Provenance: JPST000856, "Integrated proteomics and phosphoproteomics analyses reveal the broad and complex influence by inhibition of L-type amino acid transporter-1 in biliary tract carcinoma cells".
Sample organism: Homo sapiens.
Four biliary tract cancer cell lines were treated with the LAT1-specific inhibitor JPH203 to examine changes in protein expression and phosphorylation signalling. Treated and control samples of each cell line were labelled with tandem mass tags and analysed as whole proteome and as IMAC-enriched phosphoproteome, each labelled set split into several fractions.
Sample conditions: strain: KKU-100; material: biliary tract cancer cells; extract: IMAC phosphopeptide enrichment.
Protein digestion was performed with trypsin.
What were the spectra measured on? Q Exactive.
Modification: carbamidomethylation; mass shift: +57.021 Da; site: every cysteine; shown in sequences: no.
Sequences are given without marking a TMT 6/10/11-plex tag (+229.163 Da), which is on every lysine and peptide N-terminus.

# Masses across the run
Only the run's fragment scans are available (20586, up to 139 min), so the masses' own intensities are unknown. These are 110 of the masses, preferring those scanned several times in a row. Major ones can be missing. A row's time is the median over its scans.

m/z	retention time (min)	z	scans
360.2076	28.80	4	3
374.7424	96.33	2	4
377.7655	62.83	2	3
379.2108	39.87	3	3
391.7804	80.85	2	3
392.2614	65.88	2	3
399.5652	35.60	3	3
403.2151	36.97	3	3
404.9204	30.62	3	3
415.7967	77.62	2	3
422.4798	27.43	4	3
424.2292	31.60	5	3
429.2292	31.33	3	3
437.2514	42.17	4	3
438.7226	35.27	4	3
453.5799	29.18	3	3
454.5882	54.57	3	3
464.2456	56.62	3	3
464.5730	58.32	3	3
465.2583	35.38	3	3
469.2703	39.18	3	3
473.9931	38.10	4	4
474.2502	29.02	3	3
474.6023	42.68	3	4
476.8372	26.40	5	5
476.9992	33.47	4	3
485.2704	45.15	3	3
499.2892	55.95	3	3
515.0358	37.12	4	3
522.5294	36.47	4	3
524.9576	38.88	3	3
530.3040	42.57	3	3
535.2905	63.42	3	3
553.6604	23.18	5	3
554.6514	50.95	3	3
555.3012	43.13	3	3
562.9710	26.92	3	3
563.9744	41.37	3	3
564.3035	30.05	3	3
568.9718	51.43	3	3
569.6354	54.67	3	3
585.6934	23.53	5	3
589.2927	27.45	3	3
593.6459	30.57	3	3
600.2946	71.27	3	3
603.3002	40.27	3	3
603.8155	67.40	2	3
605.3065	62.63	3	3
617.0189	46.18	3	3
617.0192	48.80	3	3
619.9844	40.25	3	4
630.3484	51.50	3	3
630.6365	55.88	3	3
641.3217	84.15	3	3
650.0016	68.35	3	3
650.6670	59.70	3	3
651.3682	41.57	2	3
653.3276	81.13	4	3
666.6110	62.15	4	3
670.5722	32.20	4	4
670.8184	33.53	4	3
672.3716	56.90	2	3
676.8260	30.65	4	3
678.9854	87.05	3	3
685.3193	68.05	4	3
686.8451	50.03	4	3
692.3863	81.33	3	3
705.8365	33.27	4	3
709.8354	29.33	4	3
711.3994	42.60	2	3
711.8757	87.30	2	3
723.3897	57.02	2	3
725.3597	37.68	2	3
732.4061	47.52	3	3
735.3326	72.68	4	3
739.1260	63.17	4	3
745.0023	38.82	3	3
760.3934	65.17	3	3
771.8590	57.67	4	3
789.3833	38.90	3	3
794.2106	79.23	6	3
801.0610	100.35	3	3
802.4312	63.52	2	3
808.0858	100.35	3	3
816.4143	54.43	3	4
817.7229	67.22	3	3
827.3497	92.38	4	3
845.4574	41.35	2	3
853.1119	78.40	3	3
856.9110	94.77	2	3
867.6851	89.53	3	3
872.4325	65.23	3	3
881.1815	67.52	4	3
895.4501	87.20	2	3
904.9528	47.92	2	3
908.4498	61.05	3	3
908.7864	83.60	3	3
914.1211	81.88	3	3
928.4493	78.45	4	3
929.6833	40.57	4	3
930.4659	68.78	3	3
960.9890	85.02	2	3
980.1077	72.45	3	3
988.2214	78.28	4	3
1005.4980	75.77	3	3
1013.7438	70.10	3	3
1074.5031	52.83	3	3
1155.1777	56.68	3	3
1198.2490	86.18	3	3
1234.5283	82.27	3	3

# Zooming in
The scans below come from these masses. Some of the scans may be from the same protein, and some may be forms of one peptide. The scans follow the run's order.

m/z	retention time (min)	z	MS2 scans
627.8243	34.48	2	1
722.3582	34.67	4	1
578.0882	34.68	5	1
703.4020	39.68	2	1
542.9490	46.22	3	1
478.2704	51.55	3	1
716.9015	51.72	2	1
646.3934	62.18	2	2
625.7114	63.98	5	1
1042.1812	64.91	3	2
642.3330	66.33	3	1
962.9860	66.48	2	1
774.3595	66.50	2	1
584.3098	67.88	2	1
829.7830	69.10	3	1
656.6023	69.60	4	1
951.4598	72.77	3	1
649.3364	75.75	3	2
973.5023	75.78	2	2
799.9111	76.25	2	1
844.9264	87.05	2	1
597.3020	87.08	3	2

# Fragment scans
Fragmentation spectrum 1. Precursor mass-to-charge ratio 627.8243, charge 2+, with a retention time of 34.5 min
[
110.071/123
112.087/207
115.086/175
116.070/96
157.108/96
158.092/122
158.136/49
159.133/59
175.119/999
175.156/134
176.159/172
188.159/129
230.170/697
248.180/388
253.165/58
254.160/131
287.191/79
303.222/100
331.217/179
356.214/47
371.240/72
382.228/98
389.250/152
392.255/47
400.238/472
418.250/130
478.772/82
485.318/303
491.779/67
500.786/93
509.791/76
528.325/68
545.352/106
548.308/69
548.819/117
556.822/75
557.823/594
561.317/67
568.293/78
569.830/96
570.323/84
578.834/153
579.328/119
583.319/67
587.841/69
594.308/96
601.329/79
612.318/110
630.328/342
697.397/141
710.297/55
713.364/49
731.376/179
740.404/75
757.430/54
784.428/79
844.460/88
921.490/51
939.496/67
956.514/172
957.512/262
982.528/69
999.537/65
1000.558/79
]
Annotation:
  175.119 y1 +R
  545.352 y4 +TLR
  757.430 y6 +PD
  331.217 b1 +T
  710.297 b4 +S(ph)PD
  157.108 y1-18
  158.092 y1-17
  528.325 y4-17
  740.404 y6-17
  400.238 b2-98
  612.318 b4-98
  713.364 b5-98
  491.779 b7-98^2+
  303.222 a1
  578.834 precursor-98^2+
  371.240 int. TLR
  583.319 int. PDTLR
  112.087 imm(R-17)
  230.170 whole tag
First choice: TS(ph)PDTLRR, very likely, 85%; T(ph)SPDTLRR, long shot, 15%
Source protein: Serine/arginine-rich splicing factor 2 (SRSF2, Q01130)

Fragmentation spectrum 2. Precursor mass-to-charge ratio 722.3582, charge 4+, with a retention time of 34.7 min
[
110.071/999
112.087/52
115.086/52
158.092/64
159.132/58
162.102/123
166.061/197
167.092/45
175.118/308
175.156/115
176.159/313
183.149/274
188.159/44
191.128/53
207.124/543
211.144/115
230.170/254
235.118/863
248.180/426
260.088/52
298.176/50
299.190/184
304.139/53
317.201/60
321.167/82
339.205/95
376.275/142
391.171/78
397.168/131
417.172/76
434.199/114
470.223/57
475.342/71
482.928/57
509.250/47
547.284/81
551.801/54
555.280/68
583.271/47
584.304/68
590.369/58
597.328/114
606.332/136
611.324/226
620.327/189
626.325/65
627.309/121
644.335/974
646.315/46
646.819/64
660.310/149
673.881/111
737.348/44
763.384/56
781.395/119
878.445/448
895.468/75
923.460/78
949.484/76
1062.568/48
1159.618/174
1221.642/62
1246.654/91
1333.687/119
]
Annotation:
  175.118 y1 +R
  434.199 y4 +SGD
  547.284 y5 +I
  644.335 y6 +P
  781.395 y7 +H
  878.445 y8 +P
  949.484 y9 +A
  1062.568 y10 +L
  1159.618 y11 +P
  1246.654 y12 +S
  1333.687 y13 +S
  397.168 b1 +S(ph)
  737.348 b4 +PSR
  660.310 b10^2+
  158.092 y1-17
  417.172 y4-17
  626.325 y6-18
  627.309 y6-17
  763.384 y7-18
  583.271 b9-17^2+
  1221.642 b10-98
  611.324 b10-98^2+
  183.149 int. PL-28
  207.124 int. PH-28
  211.144 int. PL
  235.118 int. PH
  260.088 int. SGD
  298.176 int. SPL
  470.223 int. PISGD
  110.071 imm(H)
  112.087 imm(R-17)
  230.170 whole tag
First choice: S(ph)PSRPHPGGHPHSSPLAPHPISGDR, very likely, 95%
Source protein: Structure-specific endonuclease subunit SLX4 (SLX4, Q8IY92)

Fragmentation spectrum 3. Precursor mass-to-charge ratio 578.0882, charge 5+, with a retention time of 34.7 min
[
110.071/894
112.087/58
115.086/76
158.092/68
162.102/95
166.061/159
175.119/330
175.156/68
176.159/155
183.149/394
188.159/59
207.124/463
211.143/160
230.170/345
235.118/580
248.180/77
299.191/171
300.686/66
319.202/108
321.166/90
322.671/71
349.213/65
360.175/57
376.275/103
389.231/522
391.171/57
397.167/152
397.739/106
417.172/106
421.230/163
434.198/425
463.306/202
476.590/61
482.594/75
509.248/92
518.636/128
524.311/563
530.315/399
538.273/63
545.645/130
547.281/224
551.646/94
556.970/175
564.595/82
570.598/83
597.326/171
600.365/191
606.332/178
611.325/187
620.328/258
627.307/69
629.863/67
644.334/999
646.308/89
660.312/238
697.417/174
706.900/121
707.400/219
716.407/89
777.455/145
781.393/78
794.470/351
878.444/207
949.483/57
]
The same neutral mass as scan 2, at another charge and at about the same time. The peaks in common include that scan's b10^2+, y1, y4, y5, y6, y7, y8 and y9.
Annotation:
  175.119 y1 +R
  434.198 y4 +SGD
  547.281 y5 +I
  644.334 y6 +P
  322.671 y6^2+
  781.393 y7 +H
  878.444 y8 +P
  949.483 y9 +A
  397.167 b1 +S(ph)
  660.312 b10^2+
  158.092 y1-17
  417.172 y4-17
  627.307 y6-17
  360.175 b4-18^2+
  611.325 b10-98^2+
  110.071 imm(H)
  112.087 imm(R-17)
  230.170 whole tag
First choice: S(ph)PSRPHPGGHPHSSPLAPHPISGDR, very likely, 90%
Source protein: Structure-specific endonuclease subunit SLX4 (SLX4, Q8IY92)

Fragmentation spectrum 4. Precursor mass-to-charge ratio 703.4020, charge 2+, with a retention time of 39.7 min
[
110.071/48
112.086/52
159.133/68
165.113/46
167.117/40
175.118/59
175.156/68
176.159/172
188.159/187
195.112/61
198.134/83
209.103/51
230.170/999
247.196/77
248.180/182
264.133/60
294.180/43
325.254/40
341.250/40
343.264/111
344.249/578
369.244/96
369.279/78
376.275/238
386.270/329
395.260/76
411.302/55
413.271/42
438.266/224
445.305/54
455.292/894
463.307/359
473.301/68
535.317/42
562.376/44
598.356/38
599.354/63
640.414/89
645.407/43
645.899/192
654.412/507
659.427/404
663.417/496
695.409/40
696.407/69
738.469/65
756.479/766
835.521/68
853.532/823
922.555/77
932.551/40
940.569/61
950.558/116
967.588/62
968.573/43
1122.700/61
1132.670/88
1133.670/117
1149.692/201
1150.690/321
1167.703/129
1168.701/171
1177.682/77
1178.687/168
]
Annotation:
  376.275 y1 +K
  463.307 y2 +S
  562.376 y3 +V
  659.427 y4 +P
  756.479 y5 +P
  853.532 y6 +P
  386.270 b1 +R
  738.469 y5-18
  835.521 y6-18
  922.555 y7-98
  455.292 b2-98
  932.551 b7-98
  654.412 precursor-98^2+
  167.117 int. PP-28
  195.112 int. PP
  294.180 int. PPV
  112.086 imm(R-17)
  230.170 whole tag
First choice: RS(ph)PPPVSK, near certain, 99%
Source protein: Serine/arginine-rich splicing factor 2 (SRSF2, Q01130)

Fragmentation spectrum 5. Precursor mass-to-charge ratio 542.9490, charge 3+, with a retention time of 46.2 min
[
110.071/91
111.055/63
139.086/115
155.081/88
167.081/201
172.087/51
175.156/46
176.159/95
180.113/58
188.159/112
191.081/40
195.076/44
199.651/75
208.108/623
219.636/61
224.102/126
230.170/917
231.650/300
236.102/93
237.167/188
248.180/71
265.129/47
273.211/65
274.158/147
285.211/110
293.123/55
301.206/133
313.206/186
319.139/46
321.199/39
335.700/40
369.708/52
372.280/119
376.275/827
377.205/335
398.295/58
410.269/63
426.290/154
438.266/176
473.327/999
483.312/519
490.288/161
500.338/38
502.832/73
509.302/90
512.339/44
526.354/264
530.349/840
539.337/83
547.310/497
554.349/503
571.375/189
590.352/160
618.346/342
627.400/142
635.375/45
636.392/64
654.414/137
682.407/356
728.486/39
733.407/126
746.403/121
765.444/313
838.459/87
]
Annotation:
  376.275 y1 +K
  473.327 y2 +P
  237.167 y2^2+
  530.349 y3 +G
  627.400 y4 +P
  377.205 b1 +M(ox)
  490.288 b2 +I
  547.310 b3 +G
  618.346 b4 +A
  746.403 b5 +Q
  512.339 y3-18
  426.290 b2-64
  483.312 b3-64
  554.349 b4-64
  682.407 b5-64
  590.352 a4
  230.170 whole tag
First choice: M(ox)IGAQSS(ph)PGPK, likely, 80%; M(ox)IGAQS(ph)SPGPK, long shot, 15%
Source protein: Triple functional domain protein (TRIO, O75962)

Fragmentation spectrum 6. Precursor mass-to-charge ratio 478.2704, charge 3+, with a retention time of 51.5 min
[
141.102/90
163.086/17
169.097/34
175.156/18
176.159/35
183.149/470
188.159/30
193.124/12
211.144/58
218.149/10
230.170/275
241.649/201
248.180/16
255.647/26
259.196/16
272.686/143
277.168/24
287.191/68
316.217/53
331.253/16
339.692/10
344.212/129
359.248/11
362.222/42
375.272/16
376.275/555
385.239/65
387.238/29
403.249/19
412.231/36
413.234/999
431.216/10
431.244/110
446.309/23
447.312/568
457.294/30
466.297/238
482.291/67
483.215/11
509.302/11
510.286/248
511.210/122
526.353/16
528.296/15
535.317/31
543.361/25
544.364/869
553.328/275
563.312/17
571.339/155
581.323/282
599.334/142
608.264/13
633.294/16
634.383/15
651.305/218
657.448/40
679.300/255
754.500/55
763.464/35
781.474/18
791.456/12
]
Annotation:
  376.275 y1 +K
  447.312 y2 +A
  544.364 y3 +P
  272.686 y3^2+
  657.448 y4 +L
  754.500 y5 +P
  287.191 b1 +G
  344.212 b2 +G
  511.210 b3 +S(ph)
  608.264 b4 +P
  679.300 b5 +A
  359.248 y1-17
  526.353 y3-18
  413.234 b3-98
  510.286 b4-98
  581.323 b5-98
  791.456 b7-98
  259.196 a1
  316.217 a2
  483.215 a3
  651.305 a5
  141.102 int. PA-28
  169.097 int. PA
  183.149 int. PL-28
  211.144 int. PL
  230.170 whole tag
First choice: GGS(ph)PAPLPAK, near certain, 99%
Source protein: BRD4-interacting chromatin-remodeling complex-associated protein (BICRA, Q9NZM4)

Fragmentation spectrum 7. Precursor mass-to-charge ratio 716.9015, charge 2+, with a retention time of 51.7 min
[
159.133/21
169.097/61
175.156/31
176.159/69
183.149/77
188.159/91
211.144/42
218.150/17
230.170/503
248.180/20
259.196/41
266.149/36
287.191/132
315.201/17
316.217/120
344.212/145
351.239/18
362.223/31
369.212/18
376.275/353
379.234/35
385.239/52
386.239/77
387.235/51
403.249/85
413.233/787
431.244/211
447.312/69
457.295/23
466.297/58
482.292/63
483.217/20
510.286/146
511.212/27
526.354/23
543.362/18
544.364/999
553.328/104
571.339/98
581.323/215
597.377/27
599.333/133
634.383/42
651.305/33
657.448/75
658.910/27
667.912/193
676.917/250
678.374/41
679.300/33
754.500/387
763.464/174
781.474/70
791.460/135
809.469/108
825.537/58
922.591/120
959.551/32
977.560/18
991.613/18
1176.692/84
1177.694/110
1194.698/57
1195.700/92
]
Same neutral mass as scan 6, in a different charge state and at about the same time. Shared peaks include that scan's b2, b3, b5, y1, y2, y3, y4 and y5.
Annotation:
  376.275 y1 +K
  447.312 y2 +A
  544.364 y3 +P
  657.448 y4 +L
  754.500 y5 +P
  825.537 y6 +A
  922.591 y7 +P
  287.191 b1 +G
  344.212 b2 +G
  511.212 b3 +S(ph)
  679.300 b5 +PA
  526.354 y3-18
  991.613 y8-98
  413.233 b3-98
  510.286 b4-98
  581.323 b5-98
  678.374 b6-98
  791.460 b7-98
  959.551 b9-98
  259.196 a1
  316.217 a2
  483.217 a3
  651.305 a5
  667.912 precursor-98^2+
  169.097 int. PA
  183.149 int. PL-28
  211.144 int. PL
  266.149 int. PAP
  379.234 int. PAPL
  230.170 whole tag
First choice: GGS(ph)PAPLPAK, near certain, 99%
Source protein: BRD4-interacting chromatin-remodeling complex-associated protein (BICRA, Q9NZM4)

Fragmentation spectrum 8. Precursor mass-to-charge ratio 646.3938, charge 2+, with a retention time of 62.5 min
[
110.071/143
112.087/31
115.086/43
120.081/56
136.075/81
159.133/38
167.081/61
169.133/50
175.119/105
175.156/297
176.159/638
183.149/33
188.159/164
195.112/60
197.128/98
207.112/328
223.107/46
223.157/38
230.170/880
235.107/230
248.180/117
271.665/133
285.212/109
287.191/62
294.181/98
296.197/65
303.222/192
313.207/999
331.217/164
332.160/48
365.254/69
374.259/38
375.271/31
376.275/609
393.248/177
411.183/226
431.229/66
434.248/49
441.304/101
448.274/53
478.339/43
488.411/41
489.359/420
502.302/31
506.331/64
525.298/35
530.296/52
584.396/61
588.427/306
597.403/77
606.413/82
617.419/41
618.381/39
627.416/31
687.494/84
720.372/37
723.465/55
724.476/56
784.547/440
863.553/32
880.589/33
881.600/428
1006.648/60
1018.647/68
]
Annotation:
  376.275 y1 +K
  489.359 y2 +I
  588.427 y3 +V
  687.494 y4 +V
  784.547 y5 +P
  881.600 y6 +P
  441.304 y6^2+
  411.183 b1 +T(ph)
  597.403 precursor-98^2+
  294.181 int. PPV
  296.197 int. PVV
  393.248 int. PPVV
  506.331 int. PPVVI
  230.170 whole tag
First choice: T(ph)PPVVIK, near certain, 99%
Source protein: Synapse-associated protein 1 (SYAP1, Q96A49)

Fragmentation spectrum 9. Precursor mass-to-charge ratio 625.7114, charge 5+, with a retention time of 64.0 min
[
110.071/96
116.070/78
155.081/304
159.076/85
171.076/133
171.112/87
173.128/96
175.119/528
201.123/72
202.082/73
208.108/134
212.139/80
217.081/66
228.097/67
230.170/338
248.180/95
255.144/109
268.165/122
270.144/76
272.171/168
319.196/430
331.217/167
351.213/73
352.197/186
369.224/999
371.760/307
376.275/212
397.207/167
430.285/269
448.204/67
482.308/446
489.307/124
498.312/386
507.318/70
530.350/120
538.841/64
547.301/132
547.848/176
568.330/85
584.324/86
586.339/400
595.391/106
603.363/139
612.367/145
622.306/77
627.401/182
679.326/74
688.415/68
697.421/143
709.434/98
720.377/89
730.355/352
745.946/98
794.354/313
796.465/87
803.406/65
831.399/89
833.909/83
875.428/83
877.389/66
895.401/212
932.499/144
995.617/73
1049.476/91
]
Annotation:
  175.119 y1 +R
  272.171 y2 +P
  369.224 y3 +P
  482.308 y4 +I
  595.391 y5 +I
  709.434 y6 +N
  796.465 y7 +S
  331.217 b1 +T
  430.285 b2 +V
  255.144 y2-17
  351.213 y3-18
  352.197 y3-17
  932.499 y19-18^2+
  586.339 b4-98
  622.306 precursor-17^5+
  230.170 whole tag
First choice: TVSS(ph)PPTS(ph)PRPGSAATVSASTSNIIPPR, long shot, 15%; TVSS(ph)PPTSPRPGSAATVS(ph)ASTSNIIPPR, long shot, 10%; TVSS(ph)PPTSPRPGSAAT(ph)VSASTSNIIPPR, long shot, 10%; TVSS(ph)PPTSPRPGS(ph)AATVSASTSNIIPPR, long shot, 10%
Source protein: Signal recognition particle subunit SRP72 (SRP72, O76094), if the peptide is right

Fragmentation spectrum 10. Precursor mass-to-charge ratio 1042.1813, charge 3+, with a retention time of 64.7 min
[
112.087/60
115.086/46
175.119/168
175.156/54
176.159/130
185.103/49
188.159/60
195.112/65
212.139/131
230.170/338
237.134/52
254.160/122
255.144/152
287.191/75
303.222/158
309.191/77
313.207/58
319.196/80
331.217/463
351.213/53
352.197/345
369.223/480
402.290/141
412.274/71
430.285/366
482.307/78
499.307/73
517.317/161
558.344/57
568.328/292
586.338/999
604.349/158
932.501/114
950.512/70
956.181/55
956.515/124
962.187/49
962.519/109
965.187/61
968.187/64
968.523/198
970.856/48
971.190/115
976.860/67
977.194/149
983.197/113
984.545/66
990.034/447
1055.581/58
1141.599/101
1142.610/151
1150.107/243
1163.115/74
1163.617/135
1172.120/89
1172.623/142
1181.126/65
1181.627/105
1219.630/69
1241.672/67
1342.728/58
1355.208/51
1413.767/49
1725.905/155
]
Annotation:
  175.119 y1 +R
  369.223 y3 +PP
  482.307 y4 +I
  984.545 y9
  1055.581 y10 +A
  1142.610 y11 +S
  1241.672 y12 +V
  1342.728 y13 +T
  1413.767 y14 +A
  1725.905 y18
  990.034 y20^2+ +PR
  331.217 b1 +T
  430.285 b2 +V
  517.317 b3 +S
  254.160 y2-18
  255.144 y2-17
  351.213 y3-18
  352.197 y3-17
  932.501 y19-18^2+
  1172.120 y24-98^2+
  412.274 b2-18
  499.307 b3-18
  586.338 b4-98
  303.222 a1
  402.290 a2
  195.112 int. PP
  112.087 imm(R-17)
  230.170 whole tag
  1172.623 y24-98^2+ isotope
First choice: TVSS(ph)PPTS(ph)PRPGSAATVSASTSNIIPPR, likely, 75%; TVSSPPT(ph)S(ph)PRPGSAATVSASTSNIIPPR, long shot, 20%
Source protein: Signal recognition particle subunit SRP72 (SRP72, O76094)

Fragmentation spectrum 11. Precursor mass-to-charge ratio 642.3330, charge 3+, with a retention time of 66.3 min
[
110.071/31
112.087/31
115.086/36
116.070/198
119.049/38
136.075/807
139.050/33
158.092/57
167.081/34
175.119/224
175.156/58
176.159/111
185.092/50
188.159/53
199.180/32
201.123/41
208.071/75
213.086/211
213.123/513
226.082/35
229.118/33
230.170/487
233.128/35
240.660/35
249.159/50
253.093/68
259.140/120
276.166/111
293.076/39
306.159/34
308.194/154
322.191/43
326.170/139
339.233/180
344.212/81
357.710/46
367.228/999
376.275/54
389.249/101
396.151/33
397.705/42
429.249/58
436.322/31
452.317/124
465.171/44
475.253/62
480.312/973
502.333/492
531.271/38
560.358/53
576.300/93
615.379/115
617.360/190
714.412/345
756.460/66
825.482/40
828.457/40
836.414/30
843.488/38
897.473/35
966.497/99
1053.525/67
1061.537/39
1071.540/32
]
Annotation:
  175.119 y1 +R
  276.166 y2 +T
  389.249 y3 +I
  502.333 y4 +L
  617.360 y5 +D
  714.412 y6 +P
  357.710 y6^2+
  828.457 y7 +N
  367.228 b1 +H
  480.312 b2 +L
  240.660 b2^2+
  322.191 b3^2+ +Y
  756.460 b4 +I
  843.488 b5 +S
  158.092 y1-17
  259.140 y2-17
  897.473 y8-98
  1071.540 y10-98
  825.482 b5-18
  339.233 a1
  452.317 a2
  615.379 a3
  185.092 int. PD-28
  201.123 int. IS
  213.086 int. PD
  229.118 int. DL
  326.170 int. PDL
  110.071 imm(H)
  112.087 imm(R-17)
  136.075 imm(Y)
  230.170 whole tag
First choice: HLYISSS(ph)NPDLITR, likely, 65%; HLYISS(ph)SNPDLITR, long shot, 25%
Source protein: Tyrosine-protein phosphatase non-receptor type 21 (PTPN21, Q16825)

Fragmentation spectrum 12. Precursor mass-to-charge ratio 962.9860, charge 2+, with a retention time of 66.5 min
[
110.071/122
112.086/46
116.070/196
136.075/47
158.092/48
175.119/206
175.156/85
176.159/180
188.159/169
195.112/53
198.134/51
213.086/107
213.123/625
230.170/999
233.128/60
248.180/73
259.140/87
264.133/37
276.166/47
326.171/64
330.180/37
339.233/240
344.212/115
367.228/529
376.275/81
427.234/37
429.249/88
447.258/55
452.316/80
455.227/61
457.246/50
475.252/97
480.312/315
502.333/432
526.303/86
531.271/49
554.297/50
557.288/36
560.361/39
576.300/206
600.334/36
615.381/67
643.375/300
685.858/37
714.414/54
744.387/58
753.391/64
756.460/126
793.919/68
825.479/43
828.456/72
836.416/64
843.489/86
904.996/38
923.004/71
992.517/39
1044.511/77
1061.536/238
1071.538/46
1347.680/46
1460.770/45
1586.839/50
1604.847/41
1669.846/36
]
Annotation:
  175.119 y1 +R
  276.166 y2 +T
  502.333 y4 +LI
  714.414 y6 +PD
  828.456 y7 +N
  367.228 b1 +H
  480.312 b2 +L
  643.375 b3 +Y
  756.460 b4 +I
  843.489 b5 +S
  158.092 y1-17
  259.140 y2-17
  600.334 y5-17
  1071.538 y10-98
  1347.680 y12-98
  1460.770 y13-98
  825.479 b5-18
  339.233 a1
  452.316 a2
  615.381 a3
  326.171 int. PDL
  110.071 imm(H)
  112.086 imm(R-17)
  136.075 imm(Y)
  230.170 whole tag
First choice: HLYISSS(ph)NPDLITR, toss-up, 60%; HLYISS(ph)SNPDLITR, long shot, 35%
Source protein: Tyrosine-protein phosphatase non-receptor type 21 (PTPN21, Q16825)

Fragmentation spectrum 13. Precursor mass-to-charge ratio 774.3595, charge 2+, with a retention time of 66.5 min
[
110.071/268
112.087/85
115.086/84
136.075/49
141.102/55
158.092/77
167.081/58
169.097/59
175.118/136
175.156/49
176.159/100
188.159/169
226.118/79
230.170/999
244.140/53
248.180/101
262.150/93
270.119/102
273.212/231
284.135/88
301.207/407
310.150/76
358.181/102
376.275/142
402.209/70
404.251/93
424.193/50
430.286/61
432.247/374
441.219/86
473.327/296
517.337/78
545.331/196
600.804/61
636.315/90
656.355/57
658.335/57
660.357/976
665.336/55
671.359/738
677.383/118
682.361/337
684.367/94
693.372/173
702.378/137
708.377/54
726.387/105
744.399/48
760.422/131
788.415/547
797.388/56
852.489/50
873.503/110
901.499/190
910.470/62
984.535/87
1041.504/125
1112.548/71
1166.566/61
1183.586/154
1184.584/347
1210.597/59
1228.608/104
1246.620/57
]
Annotation:
  175.118 y1 +R
  262.150 y2 +S
  301.207 b1 +A
  432.247 b2 +M
  545.331 b3 +L
  660.357 b4 +D
  788.415 b5 +Q
  901.499 b6 +L
  158.092 y1-17
  244.140 y2-18
  402.209 y4-98
  984.535 b7-64
  273.212 a1
  404.251 a2
  517.337 a3
  760.422 a5
  873.503 a6
  112.087 imm(R-17)
  230.170 whole tag
First choice: AMLDQLM(ox)GT(ph)SR, toss-up, 50%; AMLDQLM(ox)GTS(ph)R, toss-up, 50%
Source protein: Putative RNA-binding protein Luc7-like 2 (LUC7L2, Q9Y383)

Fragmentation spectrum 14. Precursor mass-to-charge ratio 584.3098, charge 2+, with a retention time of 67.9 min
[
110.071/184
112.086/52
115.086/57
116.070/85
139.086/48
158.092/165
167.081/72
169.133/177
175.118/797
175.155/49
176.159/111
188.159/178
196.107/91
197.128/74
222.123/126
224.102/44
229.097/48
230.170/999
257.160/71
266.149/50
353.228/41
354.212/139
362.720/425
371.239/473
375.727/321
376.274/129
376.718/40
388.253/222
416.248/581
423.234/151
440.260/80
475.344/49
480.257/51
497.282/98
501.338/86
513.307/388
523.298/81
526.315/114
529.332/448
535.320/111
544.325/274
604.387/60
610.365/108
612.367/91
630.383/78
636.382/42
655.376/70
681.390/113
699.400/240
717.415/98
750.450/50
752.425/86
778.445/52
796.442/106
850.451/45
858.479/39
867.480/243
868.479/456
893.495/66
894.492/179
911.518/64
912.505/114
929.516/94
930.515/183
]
Annotation:
  175.118 y1 +R
  371.239 y3 +PV
  416.248 b1 +W
  529.332 b2 +L
  630.383 b3 +T
  158.092 y1-17
  257.160 y2-17
  353.228 y3-18
  354.212 y3-17
  440.260 y4-98
  612.367 b3-18
  699.400 b4-98
  388.253 a1
  501.338 a2
  535.320 precursor-98^2+
  112.086 imm(R-17)
  230.170 whole tag
First choice: WLTS(ph)PVR, near certain, 99%
Source protein: Triple functional domain protein (TRIO, O75962) (or a close relative)

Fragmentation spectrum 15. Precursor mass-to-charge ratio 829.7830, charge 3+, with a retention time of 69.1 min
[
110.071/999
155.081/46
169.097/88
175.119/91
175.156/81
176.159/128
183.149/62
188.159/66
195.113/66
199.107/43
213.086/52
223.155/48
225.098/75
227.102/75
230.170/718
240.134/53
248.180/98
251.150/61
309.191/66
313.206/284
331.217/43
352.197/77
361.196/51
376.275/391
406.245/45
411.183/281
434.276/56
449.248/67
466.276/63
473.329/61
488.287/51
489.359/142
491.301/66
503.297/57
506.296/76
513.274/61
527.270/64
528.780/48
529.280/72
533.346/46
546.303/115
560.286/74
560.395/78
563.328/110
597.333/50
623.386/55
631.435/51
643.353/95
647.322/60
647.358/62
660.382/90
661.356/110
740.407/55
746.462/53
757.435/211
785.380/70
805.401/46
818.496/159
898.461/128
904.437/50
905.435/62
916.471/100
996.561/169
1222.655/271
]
Annotation:
  175.119 y1 +R
  466.276 y4 +PPP
  563.328 y5 +P
  660.382 y6 +P
  757.435 y7 +P
  996.561 y10 +PAA
  1222.655 y12 +PE
  411.183 b1 +T(ph)
  916.471 b6
  527.270 b7^2+ +H
  352.197 y3-17
  449.248 y4-17
  546.303 y5-17
  643.353 y6-17
  740.407 y7-17
  785.380 b5-18
  818.496 b6-98
  898.461 b6-18
  169.097 int. PA
  195.113 int. PP
  199.107 int. PT
  223.155 int. LH-28
  227.102 int. PE
  240.134 int. PAA
  251.150 int. LH
  506.296 int. PPPTL
  110.071 imm(H)
  230.170 whole tag
First choice: T(ph)PPPTLHLVPEPAAPPPPPPR, near certain, 99%
Source protein: BRD4-interacting chromatin-remodeling complex-associated protein (BICRA, Q9NZM4)

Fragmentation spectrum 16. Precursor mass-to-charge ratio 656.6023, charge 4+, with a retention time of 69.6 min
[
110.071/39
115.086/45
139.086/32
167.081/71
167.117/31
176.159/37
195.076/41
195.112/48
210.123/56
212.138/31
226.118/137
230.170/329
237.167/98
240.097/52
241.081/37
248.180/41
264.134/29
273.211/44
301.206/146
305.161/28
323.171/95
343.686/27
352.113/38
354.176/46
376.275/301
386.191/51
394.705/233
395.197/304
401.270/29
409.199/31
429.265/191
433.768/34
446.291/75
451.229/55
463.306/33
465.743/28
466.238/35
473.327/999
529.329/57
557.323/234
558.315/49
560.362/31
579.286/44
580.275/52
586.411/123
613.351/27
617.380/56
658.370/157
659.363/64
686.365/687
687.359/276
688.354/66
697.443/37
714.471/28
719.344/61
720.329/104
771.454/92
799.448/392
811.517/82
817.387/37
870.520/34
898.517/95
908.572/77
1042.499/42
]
Annotation:
  376.275 y1 +K
  473.327 y2 +P
  237.167 y2^2+
  560.362 y3 +S
  429.265 b2 +QA
  401.270 a2
  230.170 whole tag
First choice: QALESQDTRISSRQSM(ox)SPK, likely, 70%
Source protein: WD repeat-containing protein 87 (WDR87, Q6ZQQ6), if the peptide is right

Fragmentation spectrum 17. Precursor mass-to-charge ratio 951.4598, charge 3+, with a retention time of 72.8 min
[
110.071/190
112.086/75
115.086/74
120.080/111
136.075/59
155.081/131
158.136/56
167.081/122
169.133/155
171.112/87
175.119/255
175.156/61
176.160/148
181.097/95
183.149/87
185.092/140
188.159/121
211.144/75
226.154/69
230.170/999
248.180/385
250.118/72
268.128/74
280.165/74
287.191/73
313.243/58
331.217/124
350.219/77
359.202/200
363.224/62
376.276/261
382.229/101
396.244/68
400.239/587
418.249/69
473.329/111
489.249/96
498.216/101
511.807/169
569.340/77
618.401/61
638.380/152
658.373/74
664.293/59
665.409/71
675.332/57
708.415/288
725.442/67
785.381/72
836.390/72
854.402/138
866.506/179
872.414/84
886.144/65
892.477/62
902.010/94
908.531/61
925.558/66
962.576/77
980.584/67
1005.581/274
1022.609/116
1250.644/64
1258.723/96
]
Annotation:
  175.119 y1 +R
  359.202 y3 +PS
  725.442 y6 +PIR
  363.224 y6^2+
  925.558 y8 +SL
  1022.609 y9 +P
  511.807 y9^2+
  638.380 y12^2+ +GPV
  902.010 y17^2+
  331.217 b1 +T
  498.216 b2 +S(ph)
  708.415 y6-17
  908.531 y8-17
  1005.581 y9-17
  1258.723 y12-17
  400.239 b2-98
  785.381 b5-98
  112.086 imm(R-17)
  230.170 whole tag
First choice: TS(ph)PCQS(ph)PTISEGPVPSLPIRPSR, toss-up, 40%; TSPCQS(ph)PT(ph)ISEGPVPSLPIRPSR, long shot, 20%; TSPCQS(ph)PTIS(ph)EGPVPSLPIRPSR, long shot, 15%; TS(ph)PCQSPT(ph)ISEGPVPSLPIRPSR, long shot, 10%
Source protein: Synaptojanin-1 (SYNJ1, O43426), if the peptide is right

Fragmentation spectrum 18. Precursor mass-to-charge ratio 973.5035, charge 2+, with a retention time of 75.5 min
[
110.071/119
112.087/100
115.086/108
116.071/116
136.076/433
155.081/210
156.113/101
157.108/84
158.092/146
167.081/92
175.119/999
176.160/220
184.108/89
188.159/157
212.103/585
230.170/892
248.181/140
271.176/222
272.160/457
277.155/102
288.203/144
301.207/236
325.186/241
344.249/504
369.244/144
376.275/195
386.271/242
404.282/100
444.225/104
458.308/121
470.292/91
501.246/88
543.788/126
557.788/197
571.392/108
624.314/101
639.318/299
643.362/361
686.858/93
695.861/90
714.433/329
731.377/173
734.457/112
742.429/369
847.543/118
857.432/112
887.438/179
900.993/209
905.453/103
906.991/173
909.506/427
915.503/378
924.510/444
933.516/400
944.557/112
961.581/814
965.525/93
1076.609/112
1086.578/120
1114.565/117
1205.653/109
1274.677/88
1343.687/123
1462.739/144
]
Annotation:
  175.119 y1 +R
  288.203 y2 +L
  458.308 y4 +AV
  571.392 y5 +L
  734.457 y6 +Y
  847.543 y7 +L
  961.581 y8 +N
  1076.609 y9 +D
  1205.653 y10 +E
  386.271 b1 +R
  157.108 y1-18
  158.092 y1-17
  271.176 y2-17
  944.557 y8-17
  1274.677 y11-98
  470.292 b2-17
  887.438 b6-98
  501.246 b7-98^2+
  1114.565 b8-98
  557.788 b8-98^2+
  639.318 b9-98^2+
  695.861 b10-98^2+
  731.377 b11-98^2+
  924.510 precursor-98^2+
  277.155 int. LY
  112.087 imm(R-17)
  136.076 imm(Y)
  230.170 whole tag
First choice: RTSS(ph)EDNLYLAVLR, very likely, 90%; RTS(ph)SEDNLYLAVLR, long shot, 5%
Source protein: Isoform 4 of Plectin (PLEC, Q15149-4)

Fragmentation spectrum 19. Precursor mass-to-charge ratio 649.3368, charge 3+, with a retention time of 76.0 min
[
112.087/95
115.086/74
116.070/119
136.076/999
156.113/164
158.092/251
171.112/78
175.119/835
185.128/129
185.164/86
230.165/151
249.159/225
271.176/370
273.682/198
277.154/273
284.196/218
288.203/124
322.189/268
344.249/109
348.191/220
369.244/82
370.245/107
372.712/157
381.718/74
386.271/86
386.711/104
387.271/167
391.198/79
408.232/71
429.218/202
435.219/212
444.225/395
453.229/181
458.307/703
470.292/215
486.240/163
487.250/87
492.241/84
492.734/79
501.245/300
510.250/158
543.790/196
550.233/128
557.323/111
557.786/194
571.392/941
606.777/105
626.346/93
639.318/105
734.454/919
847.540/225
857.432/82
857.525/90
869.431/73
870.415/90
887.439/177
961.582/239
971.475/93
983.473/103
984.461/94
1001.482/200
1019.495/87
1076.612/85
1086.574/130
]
The same neutral mass as scan 18, at another charge. Shared peaks include scan 18's y1, y2, y4, y5, y6, y7, y8 and y9.
Annotation:
  175.119 y1 +R
  288.203 y2 +L
  387.271 y3 +V
  458.307 y4 +A
  571.392 y5 +L
  734.454 y6 +Y
  847.540 y7 +L
  961.582 y8 +N
  1076.612 y9 +D
  386.271 b1 +R
  550.233 b7^2+
  606.777 b8^2+ +L
  158.092 y1-17
  271.176 y2-17
  370.245 y3-17
  470.292 b2-17
  557.323 b3-17
  322.189 b4-98^2+
  386.711 b5-98^2+
  887.439 b6-98
  444.225 b6-98^2+
  1001.482 b7-98
  501.245 b7-98^2+
  557.786 b8-98^2+
  639.318 b9-98^2+
  171.112 int. AV
  185.128 int. LA
  249.159 int. LY-28
  277.154 int. LY
  284.196 int. LAV
  348.191 int. YLA
  391.198 int. NLY
  112.087 imm(R-17)
  136.076 imm(Y)
First choice: RTSS(ph)EDNLYLAVLR, very likely, 85%; RTS(ph)SEDNLYLAVLR, long shot, 15%
Source protein: Isoform 4 of Plectin (PLEC, Q15149-4)

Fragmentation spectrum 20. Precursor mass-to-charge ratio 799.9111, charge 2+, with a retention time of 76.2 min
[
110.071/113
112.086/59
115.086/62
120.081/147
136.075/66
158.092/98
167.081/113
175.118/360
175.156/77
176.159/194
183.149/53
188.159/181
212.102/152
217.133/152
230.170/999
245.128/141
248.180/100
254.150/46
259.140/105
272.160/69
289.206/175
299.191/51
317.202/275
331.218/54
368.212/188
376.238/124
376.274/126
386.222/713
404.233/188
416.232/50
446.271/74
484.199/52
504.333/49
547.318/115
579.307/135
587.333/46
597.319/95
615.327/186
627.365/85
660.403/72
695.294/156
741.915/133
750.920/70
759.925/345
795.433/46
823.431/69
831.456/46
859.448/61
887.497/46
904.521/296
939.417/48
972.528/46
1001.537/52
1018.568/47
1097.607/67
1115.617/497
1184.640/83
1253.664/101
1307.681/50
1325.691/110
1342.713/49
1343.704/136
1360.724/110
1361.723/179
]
Annotation:
  175.118 y1 +R
  446.271 y4 +GLT
  547.318 y5 +T
  660.403 y6 +I
  904.521 y8 +PF
  1018.568 y9 +N
  1115.617 y10 +P
  317.202 b1 +S
  484.199 b2 +S(ph)
  695.294 b4 +PN
  939.417 b6 +PF
  158.092 y1-17
  259.140 y2-17
  887.497 y8-17
  1001.537 y9-17
  1097.607 y10-18
  1184.640 y11-98
  386.222 b2-98
  597.319 b4-98
  289.206 a1
  750.920 precursor-98^2+
  212.102 int. PN
  217.133 int. PF-28
  245.128 int. PF
  254.150 int. ITG-18
  272.160 int. ITG
  112.086 imm(R-17)
  120.081 imm(F)
  230.170 whole tag
First choice: SS(ph)PNPFITGLTR, near certain, 99%
Source protein: Synaptojanin-1 (SYNJ1, O43426)

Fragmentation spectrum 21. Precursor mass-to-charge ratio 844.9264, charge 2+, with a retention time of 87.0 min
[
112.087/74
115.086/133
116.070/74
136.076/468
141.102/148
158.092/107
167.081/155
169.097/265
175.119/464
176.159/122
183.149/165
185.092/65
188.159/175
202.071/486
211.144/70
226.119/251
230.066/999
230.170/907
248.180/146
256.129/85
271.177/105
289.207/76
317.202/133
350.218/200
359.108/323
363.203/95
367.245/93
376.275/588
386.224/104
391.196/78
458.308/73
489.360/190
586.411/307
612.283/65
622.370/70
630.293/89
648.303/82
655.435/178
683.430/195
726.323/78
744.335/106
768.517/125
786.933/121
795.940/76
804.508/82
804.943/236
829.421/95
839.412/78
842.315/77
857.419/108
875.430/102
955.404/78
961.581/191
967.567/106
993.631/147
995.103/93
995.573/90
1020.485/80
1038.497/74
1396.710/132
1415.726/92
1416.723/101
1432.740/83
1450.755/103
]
Against scan 19, this peptide measures about 257.15 Da lighter. Shared peaks include that scan's y1, y4 and y8.
Annotation:
  175.119 y1 +R
  458.308 y4 +AVL
  961.581 y8
  317.202 b1 +S
  842.315 b5
  955.404 b6 +L
  158.092 y1-17
  271.177 y2-17
  386.224 b2-98
  630.293 b4-98
  744.335 b5-98
  857.419 b6-98
  1020.485 b7-98
  289.207 a1
  795.940 precursor-98^2+
  391.196 int. NLY
  112.087 imm(R-17)
  136.076 imm(Y)
  230.170 whole tag
First choice: SS(ph)EDNLYLAVLR, near certain, 98%
Source protein: Isoform 4 of Plectin (PLEC, Q15149-4)

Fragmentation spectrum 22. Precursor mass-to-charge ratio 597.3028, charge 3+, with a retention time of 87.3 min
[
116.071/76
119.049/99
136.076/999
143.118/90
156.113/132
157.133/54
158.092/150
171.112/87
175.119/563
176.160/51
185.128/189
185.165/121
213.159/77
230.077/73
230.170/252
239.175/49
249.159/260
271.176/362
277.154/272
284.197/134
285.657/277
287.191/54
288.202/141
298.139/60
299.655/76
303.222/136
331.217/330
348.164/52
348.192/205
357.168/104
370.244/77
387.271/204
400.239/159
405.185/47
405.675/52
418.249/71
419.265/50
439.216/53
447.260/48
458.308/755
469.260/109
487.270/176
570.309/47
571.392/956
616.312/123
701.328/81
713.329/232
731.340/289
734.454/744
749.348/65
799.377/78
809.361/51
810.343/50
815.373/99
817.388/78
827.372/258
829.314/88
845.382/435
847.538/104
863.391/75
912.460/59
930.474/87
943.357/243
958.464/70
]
Relative to scan 21, this peptide measures about 101.05 Da heavier. Shared peaks include that scan's y1 and y4. Shifted by that mass: that scan's b1 to 418.249 (b2 here), b5 to 943.357 (b6 here).
Annotation:
  175.119 y1 +R
  288.202 y2 +L
  387.271 y3 +V
  458.308 y4 +A
  571.392 y5 +L
  734.454 y6 +Y
  847.538 y7 +L
  331.217 b1 +T
  418.249 b2 +S
  829.314 b5 +S(ph)ED
  943.357 b6 +N
  158.092 y1-17
  271.176 y2-17
  370.244 y3-17
  400.239 b2-18
  487.270 b3-98
  616.312 b4-98
  731.340 b5-98
  845.382 b6-98
  958.464 b7-98
  303.222 a1
  143.118 int. AV-28
  157.133 int. LA-28
  171.112 int. AV
  185.128 int. LA
  185.165 int. VL-28
  213.159 int. VL
  230.077 int. DN
  249.159 int. LY-28
  277.154 int. LY
  284.197 int. LAV
  348.192 int. YLA
  447.260 int. YLAV
  136.076 imm(Y)
  230.170 whole tag
First choice: TSS(ph)EDNLYLAVLR, very likely, 90%; TS(ph)SEDNLYLAVLR, long shot, 10%
Source protein: Isoform 4 of Plectin (PLEC, Q15149-4)

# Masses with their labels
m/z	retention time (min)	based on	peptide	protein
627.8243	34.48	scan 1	TS(ph)PDTLRR (site uncertain)	SRSF2
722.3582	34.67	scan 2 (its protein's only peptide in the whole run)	S(ph)PSRPHPGGHPHSSPLAPHPISGDR	SLX4 (rests on one peptide)
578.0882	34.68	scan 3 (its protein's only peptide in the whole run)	S(ph)PSRPHPGGHPHSSPLAPHPISGDR	SLX4 (rests on one peptide)
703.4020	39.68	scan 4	RS(ph)PPPVSK	SRSF2
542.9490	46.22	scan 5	M(ox)IGAQSS(ph)PGPK (site uncertain)	TRIO
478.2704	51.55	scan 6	GGS(ph)PAPLPAK	BICRA
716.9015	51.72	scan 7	GGS(ph)PAPLPAK	BICRA
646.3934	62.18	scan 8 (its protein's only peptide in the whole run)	T(ph)PPVVIK	SYAP1 (rests on one peptide)
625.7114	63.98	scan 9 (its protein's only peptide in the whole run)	TVSS(ph)PPTS(ph)PRPGSAATVSASTSNIIPPR (only a guess)	SRP72, if the peptide is right (rests on one peptide)
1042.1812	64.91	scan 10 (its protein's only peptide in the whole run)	TVSS(ph)PPTS(ph)PRPGSAATVSASTSNIIPPR (site uncertain)	SRP72 (rests on one peptide)
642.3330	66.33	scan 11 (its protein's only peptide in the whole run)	HLYISSS(ph)NPDLITR (site uncertain)	PTPN21 (rests on one peptide)
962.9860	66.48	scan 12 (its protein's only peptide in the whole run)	HLYISSS(ph)NPDLITR (site uncertain)	PTPN21 (rests on one peptide)
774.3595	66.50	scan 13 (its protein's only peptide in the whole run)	AMLDQLM(ox)GT(ph)SR (site uncertain)	LUC7L2 (rests on one peptide)
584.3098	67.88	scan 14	WLTS(ph)PVR	TRIO (or a close relative)
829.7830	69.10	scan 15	T(ph)PPPTLHLVPEPAAPPPPPPR	BICRA
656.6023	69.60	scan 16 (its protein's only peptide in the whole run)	QALESQDTRISSRQSM(ox)SPK (uncertain)	WDR87, if the peptide is right (rests on one peptide)
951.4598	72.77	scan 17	TS(ph)PCQS(ph)PTISEGPVPSLPIRPSR (only a guess)	SYNJ1, if the peptide is right
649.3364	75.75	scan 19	RTSS(ph)EDNLYLAVLR (site uncertain)	PLEC
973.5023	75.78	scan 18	RTSS(ph)EDNLYLAVLR (site uncertain)	PLEC
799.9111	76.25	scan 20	SS(ph)PNPFITGLTR	SYNJ1
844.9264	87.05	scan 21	SS(ph)EDNLYLAVLR	PLEC
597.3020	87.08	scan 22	TSS(ph)EDNLYLAVLR (site uncertain)	PLEC

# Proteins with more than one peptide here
- Scans 1 and 4: 2 peptides of Serine/arginine-rich splicing factor 2 (SRSF2, Q01130). These scans cover residues 25-32 and 190-197 of its 221 residues.
- Scans 5 and 14: 2 peptides of Triple functional domain protein (TRIO, O75962). These scans cover residues 1757-1767 and 1776-1782 of its 3097 residues. 1 of the peptides could also come from a close relative.
- Scans 6, 7 and 15: 2 peptides of BRD4-interacting chromatin-remodeling complex-associated protein (BICRA, Q9NZM4). These scans cover residues 921-941 and 1411-1420 of its 1560 residues.
- Scans 18, 19, 21 and 22: 3 peptides of Isoform 4 of Plectin (PLEC, Q15149-4). These scans cover residues 18-31 of its 4547 residues.